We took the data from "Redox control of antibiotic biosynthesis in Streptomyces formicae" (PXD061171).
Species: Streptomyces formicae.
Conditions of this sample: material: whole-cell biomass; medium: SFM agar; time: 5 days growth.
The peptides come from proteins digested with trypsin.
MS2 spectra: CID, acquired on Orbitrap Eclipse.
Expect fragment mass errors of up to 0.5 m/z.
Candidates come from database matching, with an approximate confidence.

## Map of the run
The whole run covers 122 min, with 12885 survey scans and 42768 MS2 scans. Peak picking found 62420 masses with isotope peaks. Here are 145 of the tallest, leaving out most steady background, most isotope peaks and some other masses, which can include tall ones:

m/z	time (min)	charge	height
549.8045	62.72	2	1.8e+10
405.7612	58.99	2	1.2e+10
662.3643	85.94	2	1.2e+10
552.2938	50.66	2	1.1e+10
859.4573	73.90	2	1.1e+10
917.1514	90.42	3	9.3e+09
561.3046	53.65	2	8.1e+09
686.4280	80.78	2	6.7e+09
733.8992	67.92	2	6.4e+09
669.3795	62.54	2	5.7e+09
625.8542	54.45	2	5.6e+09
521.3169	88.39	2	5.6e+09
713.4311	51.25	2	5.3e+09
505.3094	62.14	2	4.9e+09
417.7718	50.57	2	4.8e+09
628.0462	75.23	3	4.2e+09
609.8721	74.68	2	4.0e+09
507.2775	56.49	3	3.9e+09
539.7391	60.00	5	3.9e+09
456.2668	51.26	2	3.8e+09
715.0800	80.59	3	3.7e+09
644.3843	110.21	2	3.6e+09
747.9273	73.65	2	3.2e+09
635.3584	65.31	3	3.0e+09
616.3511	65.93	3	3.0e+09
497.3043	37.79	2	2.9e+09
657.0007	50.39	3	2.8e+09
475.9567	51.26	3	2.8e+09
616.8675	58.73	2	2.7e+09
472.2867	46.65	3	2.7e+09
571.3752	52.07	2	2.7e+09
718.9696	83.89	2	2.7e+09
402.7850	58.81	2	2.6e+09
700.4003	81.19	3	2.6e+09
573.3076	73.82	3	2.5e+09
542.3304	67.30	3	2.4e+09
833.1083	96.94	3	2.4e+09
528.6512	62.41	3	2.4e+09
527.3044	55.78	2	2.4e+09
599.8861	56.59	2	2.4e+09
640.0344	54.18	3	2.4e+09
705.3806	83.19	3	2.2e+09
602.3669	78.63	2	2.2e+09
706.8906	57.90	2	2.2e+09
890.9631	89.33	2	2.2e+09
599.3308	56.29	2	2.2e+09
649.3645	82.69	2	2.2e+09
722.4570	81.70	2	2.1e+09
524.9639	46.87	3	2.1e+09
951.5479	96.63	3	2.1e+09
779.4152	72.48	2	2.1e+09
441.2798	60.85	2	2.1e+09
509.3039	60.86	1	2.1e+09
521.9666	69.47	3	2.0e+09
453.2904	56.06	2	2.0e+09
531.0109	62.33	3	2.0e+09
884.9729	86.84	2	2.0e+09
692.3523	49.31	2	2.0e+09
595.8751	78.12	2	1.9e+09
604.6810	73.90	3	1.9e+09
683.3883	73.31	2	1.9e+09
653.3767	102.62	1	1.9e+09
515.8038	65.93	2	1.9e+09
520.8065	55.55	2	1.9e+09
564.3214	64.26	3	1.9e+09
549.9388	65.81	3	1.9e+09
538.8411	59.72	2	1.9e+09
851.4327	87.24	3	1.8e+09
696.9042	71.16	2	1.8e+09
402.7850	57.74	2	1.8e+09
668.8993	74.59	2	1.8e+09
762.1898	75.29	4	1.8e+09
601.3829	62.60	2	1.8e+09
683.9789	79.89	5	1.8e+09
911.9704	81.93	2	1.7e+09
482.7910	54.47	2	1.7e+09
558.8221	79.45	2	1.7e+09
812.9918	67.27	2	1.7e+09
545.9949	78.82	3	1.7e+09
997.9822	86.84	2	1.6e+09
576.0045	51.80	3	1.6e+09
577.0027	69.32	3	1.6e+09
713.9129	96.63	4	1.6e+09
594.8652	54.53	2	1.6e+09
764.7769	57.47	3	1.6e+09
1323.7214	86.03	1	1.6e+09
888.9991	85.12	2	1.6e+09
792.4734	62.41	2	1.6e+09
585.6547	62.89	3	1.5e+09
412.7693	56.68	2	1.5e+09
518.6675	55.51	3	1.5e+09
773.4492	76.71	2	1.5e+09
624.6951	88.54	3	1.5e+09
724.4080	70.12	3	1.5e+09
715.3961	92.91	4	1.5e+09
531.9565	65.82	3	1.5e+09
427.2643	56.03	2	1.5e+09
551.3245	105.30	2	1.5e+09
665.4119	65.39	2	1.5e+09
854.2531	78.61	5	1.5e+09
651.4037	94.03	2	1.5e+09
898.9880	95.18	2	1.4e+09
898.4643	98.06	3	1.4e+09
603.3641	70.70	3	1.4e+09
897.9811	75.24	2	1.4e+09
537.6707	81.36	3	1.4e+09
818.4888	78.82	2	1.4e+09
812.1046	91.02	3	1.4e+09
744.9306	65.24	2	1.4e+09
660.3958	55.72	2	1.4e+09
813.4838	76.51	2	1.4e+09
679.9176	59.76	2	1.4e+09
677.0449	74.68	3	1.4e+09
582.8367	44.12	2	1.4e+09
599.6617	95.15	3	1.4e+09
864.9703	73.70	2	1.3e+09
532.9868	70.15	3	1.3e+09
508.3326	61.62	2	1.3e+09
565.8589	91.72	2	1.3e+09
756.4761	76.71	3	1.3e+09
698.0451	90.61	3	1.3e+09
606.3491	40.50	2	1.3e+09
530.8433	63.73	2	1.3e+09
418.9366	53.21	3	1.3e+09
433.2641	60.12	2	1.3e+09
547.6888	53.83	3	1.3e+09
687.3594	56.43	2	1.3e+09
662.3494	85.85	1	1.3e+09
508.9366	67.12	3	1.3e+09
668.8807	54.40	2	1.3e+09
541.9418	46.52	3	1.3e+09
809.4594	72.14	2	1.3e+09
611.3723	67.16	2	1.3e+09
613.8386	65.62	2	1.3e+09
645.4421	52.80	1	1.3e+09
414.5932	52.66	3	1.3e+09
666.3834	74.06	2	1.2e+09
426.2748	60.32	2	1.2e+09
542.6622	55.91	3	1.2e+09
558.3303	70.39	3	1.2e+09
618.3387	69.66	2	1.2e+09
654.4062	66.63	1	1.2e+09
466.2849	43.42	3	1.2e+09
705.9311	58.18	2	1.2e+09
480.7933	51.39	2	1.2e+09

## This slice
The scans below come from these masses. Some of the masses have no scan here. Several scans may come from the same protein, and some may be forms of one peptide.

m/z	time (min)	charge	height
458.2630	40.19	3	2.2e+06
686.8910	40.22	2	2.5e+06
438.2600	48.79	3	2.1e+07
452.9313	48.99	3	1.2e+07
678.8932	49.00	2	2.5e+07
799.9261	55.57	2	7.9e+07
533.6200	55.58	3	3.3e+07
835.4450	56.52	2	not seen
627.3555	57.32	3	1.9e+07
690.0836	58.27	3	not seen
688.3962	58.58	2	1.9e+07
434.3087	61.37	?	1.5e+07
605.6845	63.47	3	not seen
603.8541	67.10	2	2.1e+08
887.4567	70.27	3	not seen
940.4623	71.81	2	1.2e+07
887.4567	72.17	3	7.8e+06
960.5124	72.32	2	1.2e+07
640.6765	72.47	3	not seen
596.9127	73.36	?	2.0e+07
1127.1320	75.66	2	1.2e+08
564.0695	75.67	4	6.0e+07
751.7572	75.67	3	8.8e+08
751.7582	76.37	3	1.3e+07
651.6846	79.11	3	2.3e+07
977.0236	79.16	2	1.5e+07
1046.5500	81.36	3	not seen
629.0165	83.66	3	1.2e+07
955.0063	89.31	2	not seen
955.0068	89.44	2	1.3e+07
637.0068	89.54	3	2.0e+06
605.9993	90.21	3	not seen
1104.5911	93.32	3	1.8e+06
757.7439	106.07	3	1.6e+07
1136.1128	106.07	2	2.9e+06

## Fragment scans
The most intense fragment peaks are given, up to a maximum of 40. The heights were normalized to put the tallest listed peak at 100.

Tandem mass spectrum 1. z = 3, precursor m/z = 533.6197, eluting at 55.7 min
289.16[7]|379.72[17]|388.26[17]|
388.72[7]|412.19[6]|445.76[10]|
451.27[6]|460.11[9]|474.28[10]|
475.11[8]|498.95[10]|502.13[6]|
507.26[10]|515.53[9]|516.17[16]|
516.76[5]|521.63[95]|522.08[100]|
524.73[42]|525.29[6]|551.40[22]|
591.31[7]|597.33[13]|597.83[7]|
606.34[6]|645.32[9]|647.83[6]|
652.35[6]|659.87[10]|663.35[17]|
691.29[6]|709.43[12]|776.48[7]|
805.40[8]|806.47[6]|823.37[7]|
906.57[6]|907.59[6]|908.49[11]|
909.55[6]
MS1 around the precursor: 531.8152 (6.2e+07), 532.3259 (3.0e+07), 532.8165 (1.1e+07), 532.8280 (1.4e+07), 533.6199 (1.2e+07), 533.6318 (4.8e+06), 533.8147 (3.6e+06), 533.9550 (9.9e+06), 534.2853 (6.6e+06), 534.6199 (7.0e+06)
Assignments:
y2	289.16
y3	388.26
y7(2+)	412.19
b6(2+)	445.76
b7(2+)	474.28
b8(2+)	524.73
y4	551.40
b9-18(2+)	597.33
b9(2+)	606.34
b4-18	645.32
y5	652.35
b4	663.35
y6	709.43
b5	776.48
y7-18	805.40
y7	823.37
Sequences that fit:
1) [TMTpro]-DVGSLNGTYVNR (99%)

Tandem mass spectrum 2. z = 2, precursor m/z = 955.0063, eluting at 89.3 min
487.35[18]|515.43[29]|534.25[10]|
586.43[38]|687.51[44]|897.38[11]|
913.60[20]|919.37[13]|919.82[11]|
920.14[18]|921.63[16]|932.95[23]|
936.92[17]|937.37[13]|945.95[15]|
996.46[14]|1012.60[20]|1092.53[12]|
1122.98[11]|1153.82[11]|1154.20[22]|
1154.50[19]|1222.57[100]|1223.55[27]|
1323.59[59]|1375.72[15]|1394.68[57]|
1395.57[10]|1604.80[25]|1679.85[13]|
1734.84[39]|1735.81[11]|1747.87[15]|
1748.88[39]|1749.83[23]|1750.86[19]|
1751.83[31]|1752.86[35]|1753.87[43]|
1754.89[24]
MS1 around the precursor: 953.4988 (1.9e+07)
Assignments:
a2	487.35
b2	515.43
y4	534.25
b3	586.43
b4	687.51
y7	897.38
b6	913.60
precursor-18(2+)	945.95
y8	996.46
b7	1012.60
y10	1222.57
y10 13C	1223.55
y11	1323.59
b10	1375.72
y12	1394.68
y12 13C	1395.57
b13	1734.84
b13 13C	1735.81
Sequences that fit:
1) [TMTpro]-PIATPEVYAEMLDR (99%)

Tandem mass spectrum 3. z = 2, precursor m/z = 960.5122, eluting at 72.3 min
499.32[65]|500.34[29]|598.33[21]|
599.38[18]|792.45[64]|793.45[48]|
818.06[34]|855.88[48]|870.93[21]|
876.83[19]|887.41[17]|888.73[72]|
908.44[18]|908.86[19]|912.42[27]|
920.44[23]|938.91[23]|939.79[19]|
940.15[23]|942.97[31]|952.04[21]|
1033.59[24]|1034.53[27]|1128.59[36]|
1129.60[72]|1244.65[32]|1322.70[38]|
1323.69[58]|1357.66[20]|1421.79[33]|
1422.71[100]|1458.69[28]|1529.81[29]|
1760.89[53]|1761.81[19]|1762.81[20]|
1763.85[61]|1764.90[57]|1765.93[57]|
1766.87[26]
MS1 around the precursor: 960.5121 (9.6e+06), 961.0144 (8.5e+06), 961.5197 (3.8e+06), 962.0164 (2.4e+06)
Assignments:
y5	499.32
y5 13C	500.34
y6	598.33
b5	792.45
y8	887.41
b6	920.44
b7	1033.59
y10	1128.59
b9	1322.70
b10	1421.79
Sequences that fit:
1) [TMTpro]-SATIDQIC[Carbamidomethyl]EVPGIGR (90%)

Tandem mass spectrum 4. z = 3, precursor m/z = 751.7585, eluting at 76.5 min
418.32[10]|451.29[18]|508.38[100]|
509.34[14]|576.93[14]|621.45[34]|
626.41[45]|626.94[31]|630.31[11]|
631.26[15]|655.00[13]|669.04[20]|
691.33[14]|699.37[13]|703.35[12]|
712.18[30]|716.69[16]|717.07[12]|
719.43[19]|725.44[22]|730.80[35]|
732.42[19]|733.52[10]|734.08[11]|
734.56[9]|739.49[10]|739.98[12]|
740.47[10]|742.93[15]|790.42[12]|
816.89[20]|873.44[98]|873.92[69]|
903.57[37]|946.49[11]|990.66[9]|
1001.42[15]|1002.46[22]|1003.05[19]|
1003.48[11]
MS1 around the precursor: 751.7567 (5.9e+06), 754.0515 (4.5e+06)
Assignments:
b1	418.32
y1	451.29
y2	508.38
y2 13C	509.34
y3	621.45
b11(2+)	703.35
b4	719.43
y11(2+) or y4-17	732.42
b5	790.42
b13(2+)	816.89
b14(2+)	873.44
b6	903.57
b7	990.66
Sequences that fit:
1) [TMTpro]-IDSVALSNGDEVQIGK[TMTpro] (99%)

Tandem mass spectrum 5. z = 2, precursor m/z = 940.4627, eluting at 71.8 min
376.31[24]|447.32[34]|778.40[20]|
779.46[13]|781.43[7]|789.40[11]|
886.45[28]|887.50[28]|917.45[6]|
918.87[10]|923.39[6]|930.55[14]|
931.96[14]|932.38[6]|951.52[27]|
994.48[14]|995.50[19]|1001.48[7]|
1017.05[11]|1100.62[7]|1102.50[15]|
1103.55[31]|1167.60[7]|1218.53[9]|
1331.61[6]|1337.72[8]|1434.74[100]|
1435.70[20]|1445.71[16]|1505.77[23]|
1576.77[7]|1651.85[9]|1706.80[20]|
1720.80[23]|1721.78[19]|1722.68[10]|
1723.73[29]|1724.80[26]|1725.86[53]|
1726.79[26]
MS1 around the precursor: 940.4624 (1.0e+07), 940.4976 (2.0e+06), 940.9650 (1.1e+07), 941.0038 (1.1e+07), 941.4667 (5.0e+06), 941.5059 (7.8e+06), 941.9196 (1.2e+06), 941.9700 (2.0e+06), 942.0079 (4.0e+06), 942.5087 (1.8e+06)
Assignments:
b4	778.40
b4 13C	779.46
y7	886.45
precursor-17(2+)	932.38
b6	994.48
y8	1001.48
y9	1102.50
a11	1576.77
Sequences that fit:
1) [TMTpro]-MNLDTDTQYAFTR (75%)

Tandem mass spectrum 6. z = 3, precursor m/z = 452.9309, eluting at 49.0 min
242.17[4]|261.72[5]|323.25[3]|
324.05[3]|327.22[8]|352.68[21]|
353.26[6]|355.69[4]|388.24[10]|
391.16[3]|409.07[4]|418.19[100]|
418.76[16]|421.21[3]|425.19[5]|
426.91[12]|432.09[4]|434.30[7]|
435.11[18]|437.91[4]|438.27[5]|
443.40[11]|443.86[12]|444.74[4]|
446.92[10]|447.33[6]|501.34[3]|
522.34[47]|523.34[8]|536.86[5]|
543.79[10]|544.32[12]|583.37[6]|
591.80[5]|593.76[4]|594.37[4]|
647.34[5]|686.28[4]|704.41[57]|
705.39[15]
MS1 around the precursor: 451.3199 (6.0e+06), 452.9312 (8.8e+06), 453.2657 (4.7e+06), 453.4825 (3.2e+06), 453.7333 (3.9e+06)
Assignments:
y3(2+)	327.22
b5(2+)	352.68
y4(2+)	355.69
b6(2+)	418.19
y1-17	434.30
y2	522.34
y2 13C	523.34
b4	647.34
b5	704.41
b5 13C	705.39
Sequences that fit:
1) [TMTpro]-AAEAGMAK[TMTpro] (98%)

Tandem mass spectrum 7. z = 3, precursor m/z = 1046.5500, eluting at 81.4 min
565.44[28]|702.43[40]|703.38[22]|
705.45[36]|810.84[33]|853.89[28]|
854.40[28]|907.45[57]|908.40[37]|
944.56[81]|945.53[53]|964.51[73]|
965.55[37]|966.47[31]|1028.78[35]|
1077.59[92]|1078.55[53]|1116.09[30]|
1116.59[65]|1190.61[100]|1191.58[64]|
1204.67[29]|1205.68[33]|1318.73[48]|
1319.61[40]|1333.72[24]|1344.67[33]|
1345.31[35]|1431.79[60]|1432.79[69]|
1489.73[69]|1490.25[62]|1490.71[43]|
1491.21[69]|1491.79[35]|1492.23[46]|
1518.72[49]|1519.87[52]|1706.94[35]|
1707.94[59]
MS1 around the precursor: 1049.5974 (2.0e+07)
Assignments:
y2	565.44
y3	702.43
y3 13C	703.38
b4	705.45
y13(2+) or b13(2+)	810.84
y14(2+)	854.40
b6	907.45
b6 13C	908.40
y6	944.56
y6 13C	945.53
b7	964.51
b7 13C	965.55
b8	1077.59
b8 13C	1078.55
y19(2+)	1116.59
b9	1190.61
b9 13C	1191.58
y8	1204.67
b10	1318.73
b10 13C	1319.61
y9	1333.72
b11	1431.79
y12 or b12	1518.72
y14	1706.94
Sequences that fit:
1) [TMTpro]-AEAESDGIIQISTGGAEFLGGQHNK[TMTpro] (99%)

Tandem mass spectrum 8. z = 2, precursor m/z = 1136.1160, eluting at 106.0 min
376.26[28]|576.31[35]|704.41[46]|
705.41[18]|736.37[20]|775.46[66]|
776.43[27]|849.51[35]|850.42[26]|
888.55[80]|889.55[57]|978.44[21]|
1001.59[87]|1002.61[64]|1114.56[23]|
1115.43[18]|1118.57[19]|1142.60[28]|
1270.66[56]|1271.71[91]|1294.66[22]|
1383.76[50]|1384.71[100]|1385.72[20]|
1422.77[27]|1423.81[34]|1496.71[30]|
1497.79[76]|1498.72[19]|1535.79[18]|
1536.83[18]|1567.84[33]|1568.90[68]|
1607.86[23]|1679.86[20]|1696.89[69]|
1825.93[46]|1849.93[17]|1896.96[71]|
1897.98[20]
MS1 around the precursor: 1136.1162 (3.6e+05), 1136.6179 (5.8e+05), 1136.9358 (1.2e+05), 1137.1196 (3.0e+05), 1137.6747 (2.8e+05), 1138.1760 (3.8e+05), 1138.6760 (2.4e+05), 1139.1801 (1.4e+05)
Assignments:
b1	376.26
b3	576.31
b4	704.41
b4 13C	705.41
y6	736.37
b5	775.46
b5 13C	776.43
y7	849.51
b6	888.55
b6 13C	889.55
y8	978.44
b7	1001.59
b7 13C	1002.61
y10	1270.66
y11	1383.76
b10	1422.77
y12	1496.71
b11	1535.79
b11 13C	1536.83
y13	1567.84
Sequences that fit:
1) [TMTpro]-AAEQALIEYEIALETFR (99%)

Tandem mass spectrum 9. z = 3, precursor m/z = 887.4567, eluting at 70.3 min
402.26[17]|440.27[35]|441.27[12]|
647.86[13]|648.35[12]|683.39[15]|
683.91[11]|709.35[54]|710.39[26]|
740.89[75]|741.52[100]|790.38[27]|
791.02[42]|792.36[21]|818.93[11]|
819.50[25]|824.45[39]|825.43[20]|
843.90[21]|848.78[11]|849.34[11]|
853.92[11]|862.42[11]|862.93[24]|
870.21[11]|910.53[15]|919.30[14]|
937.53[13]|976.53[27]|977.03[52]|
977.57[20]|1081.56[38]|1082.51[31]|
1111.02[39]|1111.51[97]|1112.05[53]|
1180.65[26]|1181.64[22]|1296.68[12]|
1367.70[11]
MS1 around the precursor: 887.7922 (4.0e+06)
Assignments:
b4(2+)	402.26
b9(2+)	647.86
b10(2+)	683.39
y13(2+)	683.91
y6	709.35
y6 13C	710.39
b11(2+)	740.89
b12(2+)	790.38
b13(2+)	818.93
y7	824.45
y7 13C	825.43
b14(2+)	862.93
b15(2+)	919.30
y8	937.53
b16(2+)	976.53
y10	1081.56
y10 13C	1082.51
y11	1180.65
y11 13C	1181.64
Sequences that fit:
1) [TMTpro]-RVQDGSFTVADVGSLN[Deamidated]GTYVNR (90%)

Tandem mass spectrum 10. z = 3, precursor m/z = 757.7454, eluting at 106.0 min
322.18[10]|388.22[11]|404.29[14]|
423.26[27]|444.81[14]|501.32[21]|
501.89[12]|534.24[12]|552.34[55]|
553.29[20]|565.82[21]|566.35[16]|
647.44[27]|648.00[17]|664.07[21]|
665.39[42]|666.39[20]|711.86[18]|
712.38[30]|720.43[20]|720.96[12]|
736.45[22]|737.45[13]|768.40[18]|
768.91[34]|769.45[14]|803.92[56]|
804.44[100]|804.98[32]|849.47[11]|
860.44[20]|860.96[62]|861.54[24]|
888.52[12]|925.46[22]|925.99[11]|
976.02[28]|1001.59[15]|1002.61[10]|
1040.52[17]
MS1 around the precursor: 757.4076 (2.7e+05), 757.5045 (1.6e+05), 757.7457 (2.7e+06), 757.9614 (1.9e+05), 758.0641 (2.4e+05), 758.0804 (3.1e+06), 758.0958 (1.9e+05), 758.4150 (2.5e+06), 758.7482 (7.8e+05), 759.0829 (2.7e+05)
Same neutral mass as scan 8, at another charge and at about the same time. Shared peaks include that scan's b6, b7, y6 and y7.
Assignments:
y2	322.18
y3	423.26
y4-18	534.24
y4	552.34
y4 13C	553.29
b8(2+)	565.82
b9(2+) or y5-18	647.44
y5	665.39
y5 13C	666.39
b10(2+)	711.86
y6	736.45
y6 13C	737.45
b11(2+)	768.91
b12(2+)	803.92
y7	849.47
b13(2+)	860.96
b6	888.52
b14(2+)	925.46
b15(2+)	976.02
b7	1001.59
b7 13C	1002.61
Sequences that fit:
1) [TMTpro]-AAEQALIEYEIALETFR (99%)

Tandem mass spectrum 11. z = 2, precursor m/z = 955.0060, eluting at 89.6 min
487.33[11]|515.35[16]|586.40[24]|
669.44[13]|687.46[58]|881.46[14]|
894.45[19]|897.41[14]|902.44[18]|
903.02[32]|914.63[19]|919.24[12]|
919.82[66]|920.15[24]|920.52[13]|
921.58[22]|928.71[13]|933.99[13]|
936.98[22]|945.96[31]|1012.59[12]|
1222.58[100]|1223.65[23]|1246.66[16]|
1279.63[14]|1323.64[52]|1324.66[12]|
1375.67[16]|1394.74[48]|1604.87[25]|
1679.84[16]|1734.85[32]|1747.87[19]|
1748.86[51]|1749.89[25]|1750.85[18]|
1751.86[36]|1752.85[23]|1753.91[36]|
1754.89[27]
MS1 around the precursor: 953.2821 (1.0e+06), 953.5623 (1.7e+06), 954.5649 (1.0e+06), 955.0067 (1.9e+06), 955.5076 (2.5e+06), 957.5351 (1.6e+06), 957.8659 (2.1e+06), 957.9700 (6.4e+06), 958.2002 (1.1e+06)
Same precursor as scan 2 and at about the same time. Recurring here: that scan's b4, b7, b10, b13, y7, y10, y11 and y12.
Assignments:
a2	487.33
b2	515.35
b3	586.40
b4-18	669.44
b4	687.46
y7	897.41
precursor-18(2+)	945.96
b7	1012.59
y10	1222.58
y10 13C	1223.65
b9	1246.66
y11	1323.64
y11 13C	1324.66
b10	1375.67
y12	1394.74
b13	1734.85
Sequences that fit:
1) [TMTpro]-PIATPEVYAEMLDR (99%)

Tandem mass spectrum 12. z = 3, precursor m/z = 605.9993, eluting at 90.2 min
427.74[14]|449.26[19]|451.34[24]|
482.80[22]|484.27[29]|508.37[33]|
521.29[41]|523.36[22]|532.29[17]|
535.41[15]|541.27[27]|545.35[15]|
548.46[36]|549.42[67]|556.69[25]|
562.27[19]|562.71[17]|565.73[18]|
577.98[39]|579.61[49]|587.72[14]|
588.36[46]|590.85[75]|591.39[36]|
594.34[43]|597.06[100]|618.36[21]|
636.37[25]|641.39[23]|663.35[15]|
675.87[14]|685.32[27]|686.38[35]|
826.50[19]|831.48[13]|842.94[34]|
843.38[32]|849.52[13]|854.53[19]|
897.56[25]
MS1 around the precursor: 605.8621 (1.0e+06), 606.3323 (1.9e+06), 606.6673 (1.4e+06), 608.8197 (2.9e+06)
Assignments:
b2	523.36
y5	535.41
b7(2+)	541.27
b8(2+)	590.85
y6-18	618.36
y6	636.37
b9(2+)	641.39
b3	686.38
b13(2+)	842.94
y8	849.52
b5	854.53
Sequences that fit:
1) [TMTpro]-FAYPAINVTSSQTL (90%)

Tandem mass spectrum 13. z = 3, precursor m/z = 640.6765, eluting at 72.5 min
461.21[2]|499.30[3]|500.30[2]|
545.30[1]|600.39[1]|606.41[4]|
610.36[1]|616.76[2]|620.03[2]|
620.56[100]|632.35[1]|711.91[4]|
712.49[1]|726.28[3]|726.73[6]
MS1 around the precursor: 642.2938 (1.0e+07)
Assignments:
y5	499.30
Sequences that fit:
1) [TMTpro]-SATIDQIC[Carbamidomethyl]EVPGIGR (60%)

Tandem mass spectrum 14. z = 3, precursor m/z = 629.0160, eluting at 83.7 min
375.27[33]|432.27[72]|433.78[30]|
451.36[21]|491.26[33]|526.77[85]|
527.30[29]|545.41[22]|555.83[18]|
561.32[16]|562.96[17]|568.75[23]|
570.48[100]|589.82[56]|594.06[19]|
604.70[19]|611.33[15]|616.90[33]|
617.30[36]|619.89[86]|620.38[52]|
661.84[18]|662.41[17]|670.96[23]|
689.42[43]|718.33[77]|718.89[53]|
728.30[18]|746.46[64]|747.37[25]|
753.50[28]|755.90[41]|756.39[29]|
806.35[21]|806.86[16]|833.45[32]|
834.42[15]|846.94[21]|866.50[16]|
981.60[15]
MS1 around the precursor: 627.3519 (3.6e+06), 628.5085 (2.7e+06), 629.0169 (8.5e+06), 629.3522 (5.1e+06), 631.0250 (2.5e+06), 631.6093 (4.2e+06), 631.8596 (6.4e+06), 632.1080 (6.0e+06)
Assignments: none made
Sequences that fit: unidentified

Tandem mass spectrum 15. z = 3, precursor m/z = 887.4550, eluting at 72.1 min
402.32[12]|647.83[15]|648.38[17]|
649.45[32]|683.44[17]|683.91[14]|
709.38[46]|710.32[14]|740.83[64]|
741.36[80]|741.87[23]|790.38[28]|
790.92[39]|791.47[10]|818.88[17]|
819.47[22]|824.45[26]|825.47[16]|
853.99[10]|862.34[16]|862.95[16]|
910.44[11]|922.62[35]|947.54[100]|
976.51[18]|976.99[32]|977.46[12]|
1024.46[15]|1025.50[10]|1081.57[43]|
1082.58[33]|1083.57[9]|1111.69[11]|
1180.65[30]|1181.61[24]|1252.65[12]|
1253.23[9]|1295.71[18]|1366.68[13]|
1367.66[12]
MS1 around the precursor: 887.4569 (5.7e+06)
Same precursor as scan 9, but 2 min later. Recurring here: scan 9's b11(2+), b13(2+), b14(2+), b16(2+), y6, y7, y10 and y11.
Assignments:
b4(2+)	402.32
b10(2+)	683.44
y6	709.38
y6 13C	710.32
b11(2+)	741.36
b12(2+)	790.92
b13(2+)	818.88
y7	824.45
y7 13C	825.47
b14(2+)	862.95
b6	947.54
b16(2+)	976.99
y9	1024.46
y9 13C	1025.50
y10	1081.57
y10 13C	1082.58
y11	1180.65
y11 13C	1181.61
y12	1295.71
y13	1366.68
y13 13C	1367.66
Sequences that fit:
1) [TMTpro]-RVQDGSFTVADVGSLN[Deamidated]GTYVNR (90%)

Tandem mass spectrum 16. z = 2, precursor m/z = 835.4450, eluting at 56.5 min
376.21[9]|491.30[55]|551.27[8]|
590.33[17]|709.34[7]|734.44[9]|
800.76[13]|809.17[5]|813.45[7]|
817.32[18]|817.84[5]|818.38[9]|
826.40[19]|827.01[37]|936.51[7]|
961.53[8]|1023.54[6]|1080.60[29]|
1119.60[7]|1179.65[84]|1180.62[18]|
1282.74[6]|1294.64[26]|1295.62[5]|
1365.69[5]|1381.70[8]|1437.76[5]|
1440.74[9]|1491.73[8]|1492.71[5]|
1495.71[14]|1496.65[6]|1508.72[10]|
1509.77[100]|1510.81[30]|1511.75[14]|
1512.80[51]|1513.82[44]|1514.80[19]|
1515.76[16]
Relative to scan 1, this peptide measures about 71.04 Da heavier. Shared peaks include that scan's y4 and y6. Moved by the same mass: scan 1's b4 to 734.44 (b5 here).
Assignments:
b1	376.21
b2	491.30
y4	551.27
b3	590.33
y6	709.34
b5	734.44
precursor-18(2+)	826.40
y8	936.51
b7	961.53
y9	1023.54
y10	1080.60
b9	1119.60
y11	1179.65
y11 13C	1180.62
b10	1282.74
y12	1294.64
y12 13C	1295.62
b11	1381.70
b12	1495.71
b12 13C	1496.65
Sequences that fit:
1) [TMTpro]-ADVGSLNGTYVNR (99%)

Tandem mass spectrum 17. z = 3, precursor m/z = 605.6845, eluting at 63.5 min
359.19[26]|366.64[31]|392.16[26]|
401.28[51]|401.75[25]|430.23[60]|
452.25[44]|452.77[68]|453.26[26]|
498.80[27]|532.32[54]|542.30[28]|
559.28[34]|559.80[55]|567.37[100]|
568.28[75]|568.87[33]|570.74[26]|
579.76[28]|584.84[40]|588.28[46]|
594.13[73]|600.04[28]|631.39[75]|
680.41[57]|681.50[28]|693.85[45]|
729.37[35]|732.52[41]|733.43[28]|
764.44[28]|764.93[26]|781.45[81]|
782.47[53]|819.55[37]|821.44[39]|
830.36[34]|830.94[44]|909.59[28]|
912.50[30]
Assignments:
y3	359.19
y4	430.23
y9(2+)	498.80
b2	532.32
y10(2+)	542.30
y5	567.37
precursor-18(3+)	600.04
b3	631.39
y6	680.41
y6 13C	681.50
b10(2+)	693.85
b11(2+)	729.37
b4	732.52
b12(2+) or y7-17	764.44
y7	781.45
y7 13C	782.47
b5	819.55
b13(2+)	821.44
y8	909.59
Sequences that fit:
1) [TMTpro]-INVTSSQTLHAALR (99%)

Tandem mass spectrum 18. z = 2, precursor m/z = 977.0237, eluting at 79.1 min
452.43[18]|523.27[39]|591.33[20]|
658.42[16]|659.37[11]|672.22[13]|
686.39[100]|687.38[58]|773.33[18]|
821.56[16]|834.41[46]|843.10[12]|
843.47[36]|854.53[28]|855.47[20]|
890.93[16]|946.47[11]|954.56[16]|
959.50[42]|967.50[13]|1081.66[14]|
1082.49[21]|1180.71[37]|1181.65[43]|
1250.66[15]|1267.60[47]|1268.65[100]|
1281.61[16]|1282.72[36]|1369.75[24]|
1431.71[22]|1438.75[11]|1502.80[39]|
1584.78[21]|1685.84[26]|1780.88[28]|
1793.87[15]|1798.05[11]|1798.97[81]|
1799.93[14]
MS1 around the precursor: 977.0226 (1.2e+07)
Against scan 12, this peptide measures about 137.06 Da heavier. The peaks in common include scan 12's b2, b3 and b5. Moved by the same mass: scan 12's y5 to 672.22 (y6 here), y6 to 773.33 (y7 here).
Assignments:
b1	452.43
b2	523.27
a3	658.42
y6	672.22
b3	686.39
b3 13C	687.38
y7	773.33
b5	854.53
b5 13C	855.47
b6	967.50
b7	1081.66
y10-17	1082.49
b8	1180.71
y12-17	1250.66
y12	1267.60
b9	1281.61
b11-17	1438.75
b14-17	1780.88
b14	1798.05
Sequences that fit:
1) [TMTpro]-FAYPAINVTSSQTLH (99%)

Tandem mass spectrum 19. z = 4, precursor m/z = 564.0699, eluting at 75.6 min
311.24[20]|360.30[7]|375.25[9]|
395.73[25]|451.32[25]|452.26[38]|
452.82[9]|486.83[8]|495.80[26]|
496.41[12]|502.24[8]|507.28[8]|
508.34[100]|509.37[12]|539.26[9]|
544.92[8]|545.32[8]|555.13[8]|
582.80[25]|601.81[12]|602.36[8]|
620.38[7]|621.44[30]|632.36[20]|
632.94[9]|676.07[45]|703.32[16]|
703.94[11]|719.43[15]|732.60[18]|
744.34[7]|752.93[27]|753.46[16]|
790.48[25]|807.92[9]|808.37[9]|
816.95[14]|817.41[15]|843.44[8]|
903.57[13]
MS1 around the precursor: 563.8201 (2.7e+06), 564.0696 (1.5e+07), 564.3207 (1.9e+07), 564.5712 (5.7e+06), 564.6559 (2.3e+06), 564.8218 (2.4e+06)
The same neutral mass as scan 4, in a different charge state. The peaks in common include that scan's b4, b5, b6, b11(2+), b13(2+), y1, y2 and y3.
Assignments:
b4(2+)	360.30
y4(2+)	375.25
y1	451.32
b6(2+)	452.26
y2	508.34
y2 13C	509.37
b3-18	602.36
b3	620.38
y3	621.44
y9(2+)	632.36
y10(2+)	676.07
b11(2+)	703.32
b4	719.43
y11(2+)	732.60
b12(2+)	752.93
b5	790.48
b13-18(2+)	807.92
b13(2+)	816.95
b6	903.57
Sequences that fit:
1) [TMTpro]-IDSVALSNGDEVQIGK[TMTpro] (99%)

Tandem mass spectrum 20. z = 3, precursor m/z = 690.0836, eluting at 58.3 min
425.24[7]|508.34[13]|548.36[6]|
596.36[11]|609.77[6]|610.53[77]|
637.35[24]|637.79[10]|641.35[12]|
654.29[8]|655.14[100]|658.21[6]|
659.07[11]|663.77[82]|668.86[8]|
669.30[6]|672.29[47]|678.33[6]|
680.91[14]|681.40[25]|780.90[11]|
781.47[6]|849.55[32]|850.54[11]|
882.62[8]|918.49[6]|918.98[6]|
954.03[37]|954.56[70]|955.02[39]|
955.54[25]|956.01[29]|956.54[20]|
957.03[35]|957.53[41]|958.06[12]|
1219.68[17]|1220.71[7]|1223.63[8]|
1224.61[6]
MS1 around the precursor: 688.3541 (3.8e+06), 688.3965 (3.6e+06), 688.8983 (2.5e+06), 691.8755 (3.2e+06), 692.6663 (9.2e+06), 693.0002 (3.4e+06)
Assignments: none made
Sequences that fit: none found

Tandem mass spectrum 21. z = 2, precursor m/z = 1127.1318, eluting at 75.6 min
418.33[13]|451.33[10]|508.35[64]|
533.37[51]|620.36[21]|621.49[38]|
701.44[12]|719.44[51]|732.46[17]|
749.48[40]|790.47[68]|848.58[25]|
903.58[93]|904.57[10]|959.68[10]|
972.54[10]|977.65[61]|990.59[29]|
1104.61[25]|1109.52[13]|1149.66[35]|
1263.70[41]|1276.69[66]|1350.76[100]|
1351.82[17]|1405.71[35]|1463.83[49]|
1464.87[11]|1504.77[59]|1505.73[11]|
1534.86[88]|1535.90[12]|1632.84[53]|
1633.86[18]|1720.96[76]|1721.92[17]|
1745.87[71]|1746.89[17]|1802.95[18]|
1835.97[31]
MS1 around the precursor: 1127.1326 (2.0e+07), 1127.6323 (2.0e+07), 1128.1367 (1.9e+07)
The same neutral mass as scan 19, at another charge and at about the same time. Recurring here: scan 19's b3, b4, b5, b6, y1, y2 and y3.
Assignments:
b1	418.33
y1	451.33
y2	508.35
b2	533.37
b3	620.36
y3	621.49
b4-18	701.44
b4	719.44
y4-17 or y11(2+)	732.46
y4	749.48
b5	790.47
y5	848.58
b6	903.58
b6 13C	904.57
y6-18	959.68
b7-18	972.54
y6	977.65
b7	990.59
b8	1104.61
y8	1149.66
y9	1263.70
b10	1276.69
y10	1350.76
y10 13C	1351.82
b11	1405.71
y11	1463.83
y11 13C	1464.87
b12	1504.77
b12 13C	1505.73
y12	1534.86
y12 13C	1535.90
b13	1632.84
y14	1720.96
y14 13C	1721.92
b14	1745.87
b14 13C	1746.89
b15	1802.95
y15	1835.97
Sequences that fit:
1) [TMTpro]-IDSVALSNGDEVQIGK[TMTpro] (99%)

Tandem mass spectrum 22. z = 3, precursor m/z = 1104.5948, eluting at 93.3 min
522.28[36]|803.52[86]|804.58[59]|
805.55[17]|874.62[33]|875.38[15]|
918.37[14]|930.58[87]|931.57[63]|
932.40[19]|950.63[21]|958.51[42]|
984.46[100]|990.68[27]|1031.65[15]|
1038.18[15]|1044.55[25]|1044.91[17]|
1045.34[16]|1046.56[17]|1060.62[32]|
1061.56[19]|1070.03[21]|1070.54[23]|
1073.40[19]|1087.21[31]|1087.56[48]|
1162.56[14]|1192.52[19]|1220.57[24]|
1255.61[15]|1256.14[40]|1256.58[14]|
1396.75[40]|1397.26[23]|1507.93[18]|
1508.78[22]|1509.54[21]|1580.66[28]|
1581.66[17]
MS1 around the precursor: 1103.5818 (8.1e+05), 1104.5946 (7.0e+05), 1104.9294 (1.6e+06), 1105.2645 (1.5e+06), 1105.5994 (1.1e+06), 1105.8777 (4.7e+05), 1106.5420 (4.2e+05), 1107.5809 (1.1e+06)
Assignments:
y2	522.28
y5	803.52
y6	874.62
b7	930.58
b7 13C	931.57
y16-18(2+)	950.63
y8	1060.62
y8 13C	1061.56
y18(2+)	1070.03
b22(2+)	1255.61
b12	1507.93
Sequences that fit:
1) [TMTpro]-IGVAGEVPFGYIDENGEVTGEAPAIAK[TMTpro] (90%)

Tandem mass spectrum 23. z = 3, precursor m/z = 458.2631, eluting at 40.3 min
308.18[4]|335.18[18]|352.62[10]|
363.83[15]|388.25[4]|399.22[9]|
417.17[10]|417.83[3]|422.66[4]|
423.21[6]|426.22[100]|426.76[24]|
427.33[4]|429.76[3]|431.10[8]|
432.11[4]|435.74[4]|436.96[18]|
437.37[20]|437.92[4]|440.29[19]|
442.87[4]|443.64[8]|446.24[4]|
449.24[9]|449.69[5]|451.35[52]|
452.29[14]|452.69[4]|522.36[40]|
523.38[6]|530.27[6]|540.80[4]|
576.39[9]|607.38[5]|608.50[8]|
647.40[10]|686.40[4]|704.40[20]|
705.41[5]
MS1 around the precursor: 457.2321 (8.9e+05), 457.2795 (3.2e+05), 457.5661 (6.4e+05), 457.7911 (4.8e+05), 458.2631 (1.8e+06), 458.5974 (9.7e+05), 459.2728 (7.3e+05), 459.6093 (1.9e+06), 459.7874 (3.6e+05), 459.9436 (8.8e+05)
Relative to scan 6, this peptide measures about 16.00 Da heavier. Recurring here: that scan's b4, b5, b5(2+) and y2. Moved by the same mass, divided by the ion's charge: scan 6's b6(2+) to 426.22, y3(2+) to 335.18, y4(2+) to 363.83.
Assignments:
y3(2+)	335.18
b5(2+)	352.62
y4(2+)	363.83
y5(2+)	399.22
b6(2+)	426.22
y1	451.35
y1 13C	452.29
y2	522.36
y2 13C	523.38
b3	576.39
b4	647.40
b5-18	686.40
b5	704.40
b5 13C	705.41
Sequences that fit:
1) [TMTpro]-AAEAGM[Oxidation]AK[TMTpro] (99%)

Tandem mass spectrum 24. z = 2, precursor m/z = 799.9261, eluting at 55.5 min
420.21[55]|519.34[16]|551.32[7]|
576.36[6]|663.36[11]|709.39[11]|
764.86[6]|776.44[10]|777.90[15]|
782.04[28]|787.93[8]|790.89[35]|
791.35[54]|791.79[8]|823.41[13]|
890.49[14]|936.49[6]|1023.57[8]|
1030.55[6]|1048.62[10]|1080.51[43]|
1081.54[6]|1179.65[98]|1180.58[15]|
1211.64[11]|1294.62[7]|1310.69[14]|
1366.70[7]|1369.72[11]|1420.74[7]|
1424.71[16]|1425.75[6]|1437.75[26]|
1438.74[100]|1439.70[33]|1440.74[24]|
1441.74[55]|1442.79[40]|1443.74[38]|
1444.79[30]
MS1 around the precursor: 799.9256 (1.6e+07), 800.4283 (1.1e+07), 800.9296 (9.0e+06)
Same neutral mass as scan 1, at another charge and at about the same time. The peaks in common include that scan's b4, b5, y4, y6 and y7.
Assignments:
b1	420.21
b2	519.34
y4	551.32
b3	576.36
b4	663.36
y6	709.39
b5	776.44
precursor-18(2+)	791.35
y7	823.41
b6	890.49
y8	936.49
y9	1023.57
b8-18	1030.55
b8	1048.62
y10	1080.51
y10 13C	1081.54
y11	1179.65
y11 13C	1180.58
b9	1211.64
b10	1310.69
b11	1424.71
b11 13C	1425.75
Sequences that fit:
1) [TMTpro]-DVGSLNGTYVNR (99%)

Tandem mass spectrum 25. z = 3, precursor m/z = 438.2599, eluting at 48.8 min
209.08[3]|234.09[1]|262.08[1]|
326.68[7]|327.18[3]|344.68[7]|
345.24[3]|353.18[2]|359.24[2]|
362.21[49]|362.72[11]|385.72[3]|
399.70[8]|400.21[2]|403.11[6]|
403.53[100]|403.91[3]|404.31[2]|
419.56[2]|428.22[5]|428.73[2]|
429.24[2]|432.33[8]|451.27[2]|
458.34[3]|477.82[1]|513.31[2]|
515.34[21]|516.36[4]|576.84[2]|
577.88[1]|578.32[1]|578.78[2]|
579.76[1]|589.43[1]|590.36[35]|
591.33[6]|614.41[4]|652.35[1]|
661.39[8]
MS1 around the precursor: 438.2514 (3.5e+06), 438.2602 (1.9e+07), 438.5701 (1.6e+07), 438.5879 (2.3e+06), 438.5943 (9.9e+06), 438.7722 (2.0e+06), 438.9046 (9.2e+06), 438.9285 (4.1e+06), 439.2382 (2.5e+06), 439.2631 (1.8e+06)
Assignments:
y6(2+)	326.68
y3	359.24
y7(2+)	362.21
b5(2+)	399.70
b1	404.31
b6(2+)	428.22
precursor-18(3+)	432.33
y4	458.34
y5	515.34
y5 13C	516.36
b3	590.36
b3 13C	591.33
b4	661.39
Sequences that fit:
1) [TMTpro]-VADAHGVALR (99%)

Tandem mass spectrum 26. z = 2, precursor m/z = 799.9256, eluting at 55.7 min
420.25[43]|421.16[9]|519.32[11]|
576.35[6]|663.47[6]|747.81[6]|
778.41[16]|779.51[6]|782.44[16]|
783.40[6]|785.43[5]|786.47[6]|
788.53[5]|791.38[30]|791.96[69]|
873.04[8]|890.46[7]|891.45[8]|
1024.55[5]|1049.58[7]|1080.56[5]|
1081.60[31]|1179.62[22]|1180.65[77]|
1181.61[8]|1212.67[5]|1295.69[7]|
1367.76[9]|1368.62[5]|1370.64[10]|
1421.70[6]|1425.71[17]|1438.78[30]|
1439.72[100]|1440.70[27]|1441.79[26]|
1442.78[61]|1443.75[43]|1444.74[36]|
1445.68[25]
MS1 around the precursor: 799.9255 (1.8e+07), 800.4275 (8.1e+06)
Same precursor as scan 24 and at about the same time. Recurring here: scan 24's b1, b2, b3, b4, b6, y10 and y11.
Assignments:
b1	420.25
b1 13C	421.16
b2	519.32
b3	576.35
b4	663.47
b6	890.46
y10	1080.56
y11	1179.62
Sequences that fit:
1) [TMTpro]-DVGSLNGTYVNR (70%)

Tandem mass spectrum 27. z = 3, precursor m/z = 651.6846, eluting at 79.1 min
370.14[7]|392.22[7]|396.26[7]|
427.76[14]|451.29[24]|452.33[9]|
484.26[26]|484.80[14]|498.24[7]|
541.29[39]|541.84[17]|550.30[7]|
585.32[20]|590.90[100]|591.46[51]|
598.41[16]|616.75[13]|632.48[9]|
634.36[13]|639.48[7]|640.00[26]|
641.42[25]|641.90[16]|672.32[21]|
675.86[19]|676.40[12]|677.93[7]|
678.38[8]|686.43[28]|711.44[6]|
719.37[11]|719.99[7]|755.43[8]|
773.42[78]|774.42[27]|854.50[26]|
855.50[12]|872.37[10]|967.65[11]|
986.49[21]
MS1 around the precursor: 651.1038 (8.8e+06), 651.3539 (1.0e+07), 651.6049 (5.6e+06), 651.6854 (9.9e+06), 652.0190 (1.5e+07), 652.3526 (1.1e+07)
The same neutral mass as scan 18, in a different charge state and at about the same time. The peaks in common include that scan's b3, b5, b6, y6 and y7.
Assignments:
y3	370.14
b4(2+)	392.22
y8-18(2+) or b5(2+)	427.76
y4	498.24
b7(2+)	541.29
y10(2+)	550.30
y5	585.32
b8(2+)	590.90
b9-18(2+)	632.48
y12(2+)	634.36
b9(2+)	641.42
y6	672.32
b10-18(2+)	675.86
b3	686.43
b11-18(2+)	719.37
a4 or y7-18	755.43
y7	773.42
y7 13C	774.42
b5	854.50
b5 13C	855.50
y8	872.37
b6	967.65
y9	986.49
Sequences that fit:
1) [TMTpro]-FAYPAINVTSSQTLH (99%)

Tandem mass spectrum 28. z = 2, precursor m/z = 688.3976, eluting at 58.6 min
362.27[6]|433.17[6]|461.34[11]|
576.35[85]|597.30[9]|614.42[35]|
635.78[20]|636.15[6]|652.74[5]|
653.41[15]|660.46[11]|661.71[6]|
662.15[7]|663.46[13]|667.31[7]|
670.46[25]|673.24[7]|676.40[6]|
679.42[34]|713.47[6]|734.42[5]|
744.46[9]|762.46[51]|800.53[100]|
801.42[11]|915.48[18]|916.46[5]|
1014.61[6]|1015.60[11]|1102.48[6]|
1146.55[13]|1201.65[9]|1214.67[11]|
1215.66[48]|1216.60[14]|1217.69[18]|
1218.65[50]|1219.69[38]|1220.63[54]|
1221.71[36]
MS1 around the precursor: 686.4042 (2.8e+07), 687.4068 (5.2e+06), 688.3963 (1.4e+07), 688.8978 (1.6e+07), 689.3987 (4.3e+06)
Assignments:
b1	362.27
b2	461.34
b3	576.35
y6-17	597.30
y6	614.42
b4	663.46
precursor-18(2+)	679.42
y7	713.47
a5	734.42
b5-18	744.46
b5	762.46
y8	800.53
y8 13C	801.42
y9	915.48
y10	1014.61
b8	1015.60
b10	1201.65
Sequences that fit:
1) [TMTpro]-GVDSVPGVSVR (99%)

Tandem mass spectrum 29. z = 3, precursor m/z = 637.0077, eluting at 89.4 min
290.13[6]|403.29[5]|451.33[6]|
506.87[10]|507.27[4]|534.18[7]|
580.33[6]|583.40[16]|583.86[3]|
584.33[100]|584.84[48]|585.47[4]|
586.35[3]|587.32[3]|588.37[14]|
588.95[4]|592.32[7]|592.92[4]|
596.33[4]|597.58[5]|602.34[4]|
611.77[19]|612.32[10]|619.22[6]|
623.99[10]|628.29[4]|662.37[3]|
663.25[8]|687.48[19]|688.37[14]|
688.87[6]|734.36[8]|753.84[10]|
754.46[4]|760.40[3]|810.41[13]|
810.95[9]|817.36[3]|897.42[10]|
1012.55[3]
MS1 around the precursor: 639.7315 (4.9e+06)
Same neutral mass as scan 2, at another charge and at about the same time. The peaks in common include that scan's b4, b7, y4 and y7.
Assignments:
y2	290.13
y3	403.29
b7(2+)	506.87
y4	534.18
b8(2+)	588.37
y10(2+)	611.77
b9(2+)	623.99
y11(2+)	662.37
y5	663.25
b4	687.48
y6	734.36
b11(2+)	753.84
b12(2+)	810.41
y7	897.42
b7	1012.55
Sequences that fit:
1) [TMTpro]-PIATPEVYAEMLDR (99%)

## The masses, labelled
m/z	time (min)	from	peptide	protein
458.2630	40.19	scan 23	[TMTpro]-AAEAGM[Oxidation]AK[TMTpro]	Fructose-bisphosphate aldolase (A0A291QCC4)
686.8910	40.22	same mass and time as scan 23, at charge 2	[TMTpro]-AAEAGM[Oxidation]AK[TMTpro]	Fructose-bisphosphate aldolase (A0A291QCC4)
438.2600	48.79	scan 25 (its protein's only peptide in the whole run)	[TMTpro]-VADAHGVALR	Anti-anti-sigma factor, putative (A0A291QJ21) (rests on one peptide)
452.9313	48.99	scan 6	[TMTpro]-AAEAGMAK[TMTpro]	Fructose-bisphosphate aldolase (A0A291QCC4)
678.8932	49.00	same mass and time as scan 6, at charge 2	[TMTpro]-AAEAGMAK[TMTpro]	Fructose-bisphosphate aldolase (A0A291QCC4)
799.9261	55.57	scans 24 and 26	[TMTpro]-DVGSLNGTYVNR	FHA domain-containing protein (A0A291Q319)
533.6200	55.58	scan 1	[TMTpro]-DVGSLNGTYVNR	FHA domain-containing protein (A0A291Q319)
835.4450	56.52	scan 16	[TMTpro]-ADVGSLNGTYVNR	FHA domain-containing protein (A0A291Q319)
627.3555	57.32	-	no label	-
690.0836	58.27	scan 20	no label	-
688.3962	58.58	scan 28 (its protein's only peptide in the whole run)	[TMTpro]-GVDSVPGVSVR	NTP pyrophosphohydrolase (A0A291QID4) (rests on one peptide)
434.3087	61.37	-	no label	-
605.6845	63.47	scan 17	[TMTpro]-INVTSSQTLHAALR	Fructose-bisphosphate aldolase (A0A291QCC4)
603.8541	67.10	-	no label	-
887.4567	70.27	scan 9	[TMTpro]-RVQDGSFTVADVGSLN[Deamidated]GTYVNR	FHA domain-containing protein (A0A291Q319)
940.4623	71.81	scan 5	[TMTpro]-MNLDTDTQYAFTR (uncertain)	Fructose-bisphosphate aldolase (A0A291QCC4), if the peptide is right
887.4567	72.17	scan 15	[TMTpro]-RVQDGSFTVADVGSLN[Deamidated]GTYVNR	FHA domain-containing protein (A0A291Q319)
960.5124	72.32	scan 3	[TMTpro]-SATIDQIC[Carbamidomethyl]EVPGIGR	uvrC
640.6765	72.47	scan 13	[TMTpro]-SATIDQIC[Carbamidomethyl]EVPGIGR (uncertain)	uvrC, if the peptide is right
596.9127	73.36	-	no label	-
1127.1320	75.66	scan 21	[TMTpro]-IDSVALSNGDEVQIGK[TMTpro]	FHA domain-containing protein (A0A291Q319)
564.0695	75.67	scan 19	[TMTpro]-IDSVALSNGDEVQIGK[TMTpro]	FHA domain-containing protein (A0A291Q319)
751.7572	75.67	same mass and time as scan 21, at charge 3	[TMTpro]-IDSVALSNGDEVQIGK[TMTpro]	FHA domain-containing protein (A0A291Q319)
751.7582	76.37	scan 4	[TMTpro]-IDSVALSNGDEVQIGK[TMTpro]	FHA domain-containing protein (A0A291Q319)
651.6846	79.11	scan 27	[TMTpro]-FAYPAINVTSSQTLH	Fructose-bisphosphate aldolase (A0A291QCC4)
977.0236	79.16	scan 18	[TMTpro]-FAYPAINVTSSQTLH	Fructose-bisphosphate aldolase (A0A291QCC4)
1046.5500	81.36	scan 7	[TMTpro]-AEAESDGIIQISTGGAEFLGGQHNK[TMTpro]	Fructose-bisphosphate aldolase (A0A291QCC4)
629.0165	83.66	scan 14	no label	-
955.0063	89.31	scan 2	[TMTpro]-PIATPEVYAEMLDR	Fructose-bisphosphate aldolase (A0A291QCC4)
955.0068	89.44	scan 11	[TMTpro]-PIATPEVYAEMLDR	Fructose-bisphosphate aldolase (A0A291QCC4)
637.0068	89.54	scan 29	[TMTpro]-PIATPEVYAEMLDR	Fructose-bisphosphate aldolase (A0A291QCC4)
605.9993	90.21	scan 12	[TMTpro]-FAYPAINVTSSQTL	Fructose-bisphosphate aldolase (A0A291QCC4)
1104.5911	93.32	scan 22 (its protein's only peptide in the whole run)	[TMTpro]-IGVAGEVPFGYIDENGEVTGEAPAIAK[TMTpro]	Amino acid ABC transporter, periplasmic amino acid-binding protein (A0A291Q865) (rests on one peptide)
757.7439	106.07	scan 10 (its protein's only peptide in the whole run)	[TMTpro]-AAEQALIEYEIALETFR	J domain-containing protein (A0A291QCD3) (rests on one peptide)
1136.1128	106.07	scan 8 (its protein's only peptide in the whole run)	[TMTpro]-AAEQALIEYEIALETFR	J domain-containing protein (A0A291QCD3) (rests on one peptide)

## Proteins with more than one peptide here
- Scans 1, 4, 9, 15, 16, 19, 21 and 24: 4 peptides of FHA domain-containing protein (KY5_1113c, A0A291Q319). These scans cover residues 126-147 and 150-165 of its 177 residues. Scan 26 may belong here too.
- Scans 2, 6, 7, 11, 12, 17, 18, 23, 27 and 29: 6 peptides of Fructose-bisphosphate aldolase (KY5_4254, A0A291QCC4). These scans cover residues 2-15, 21-39, 42-66 and 319-326 of its 343 residues. Scan 5 may belong here too.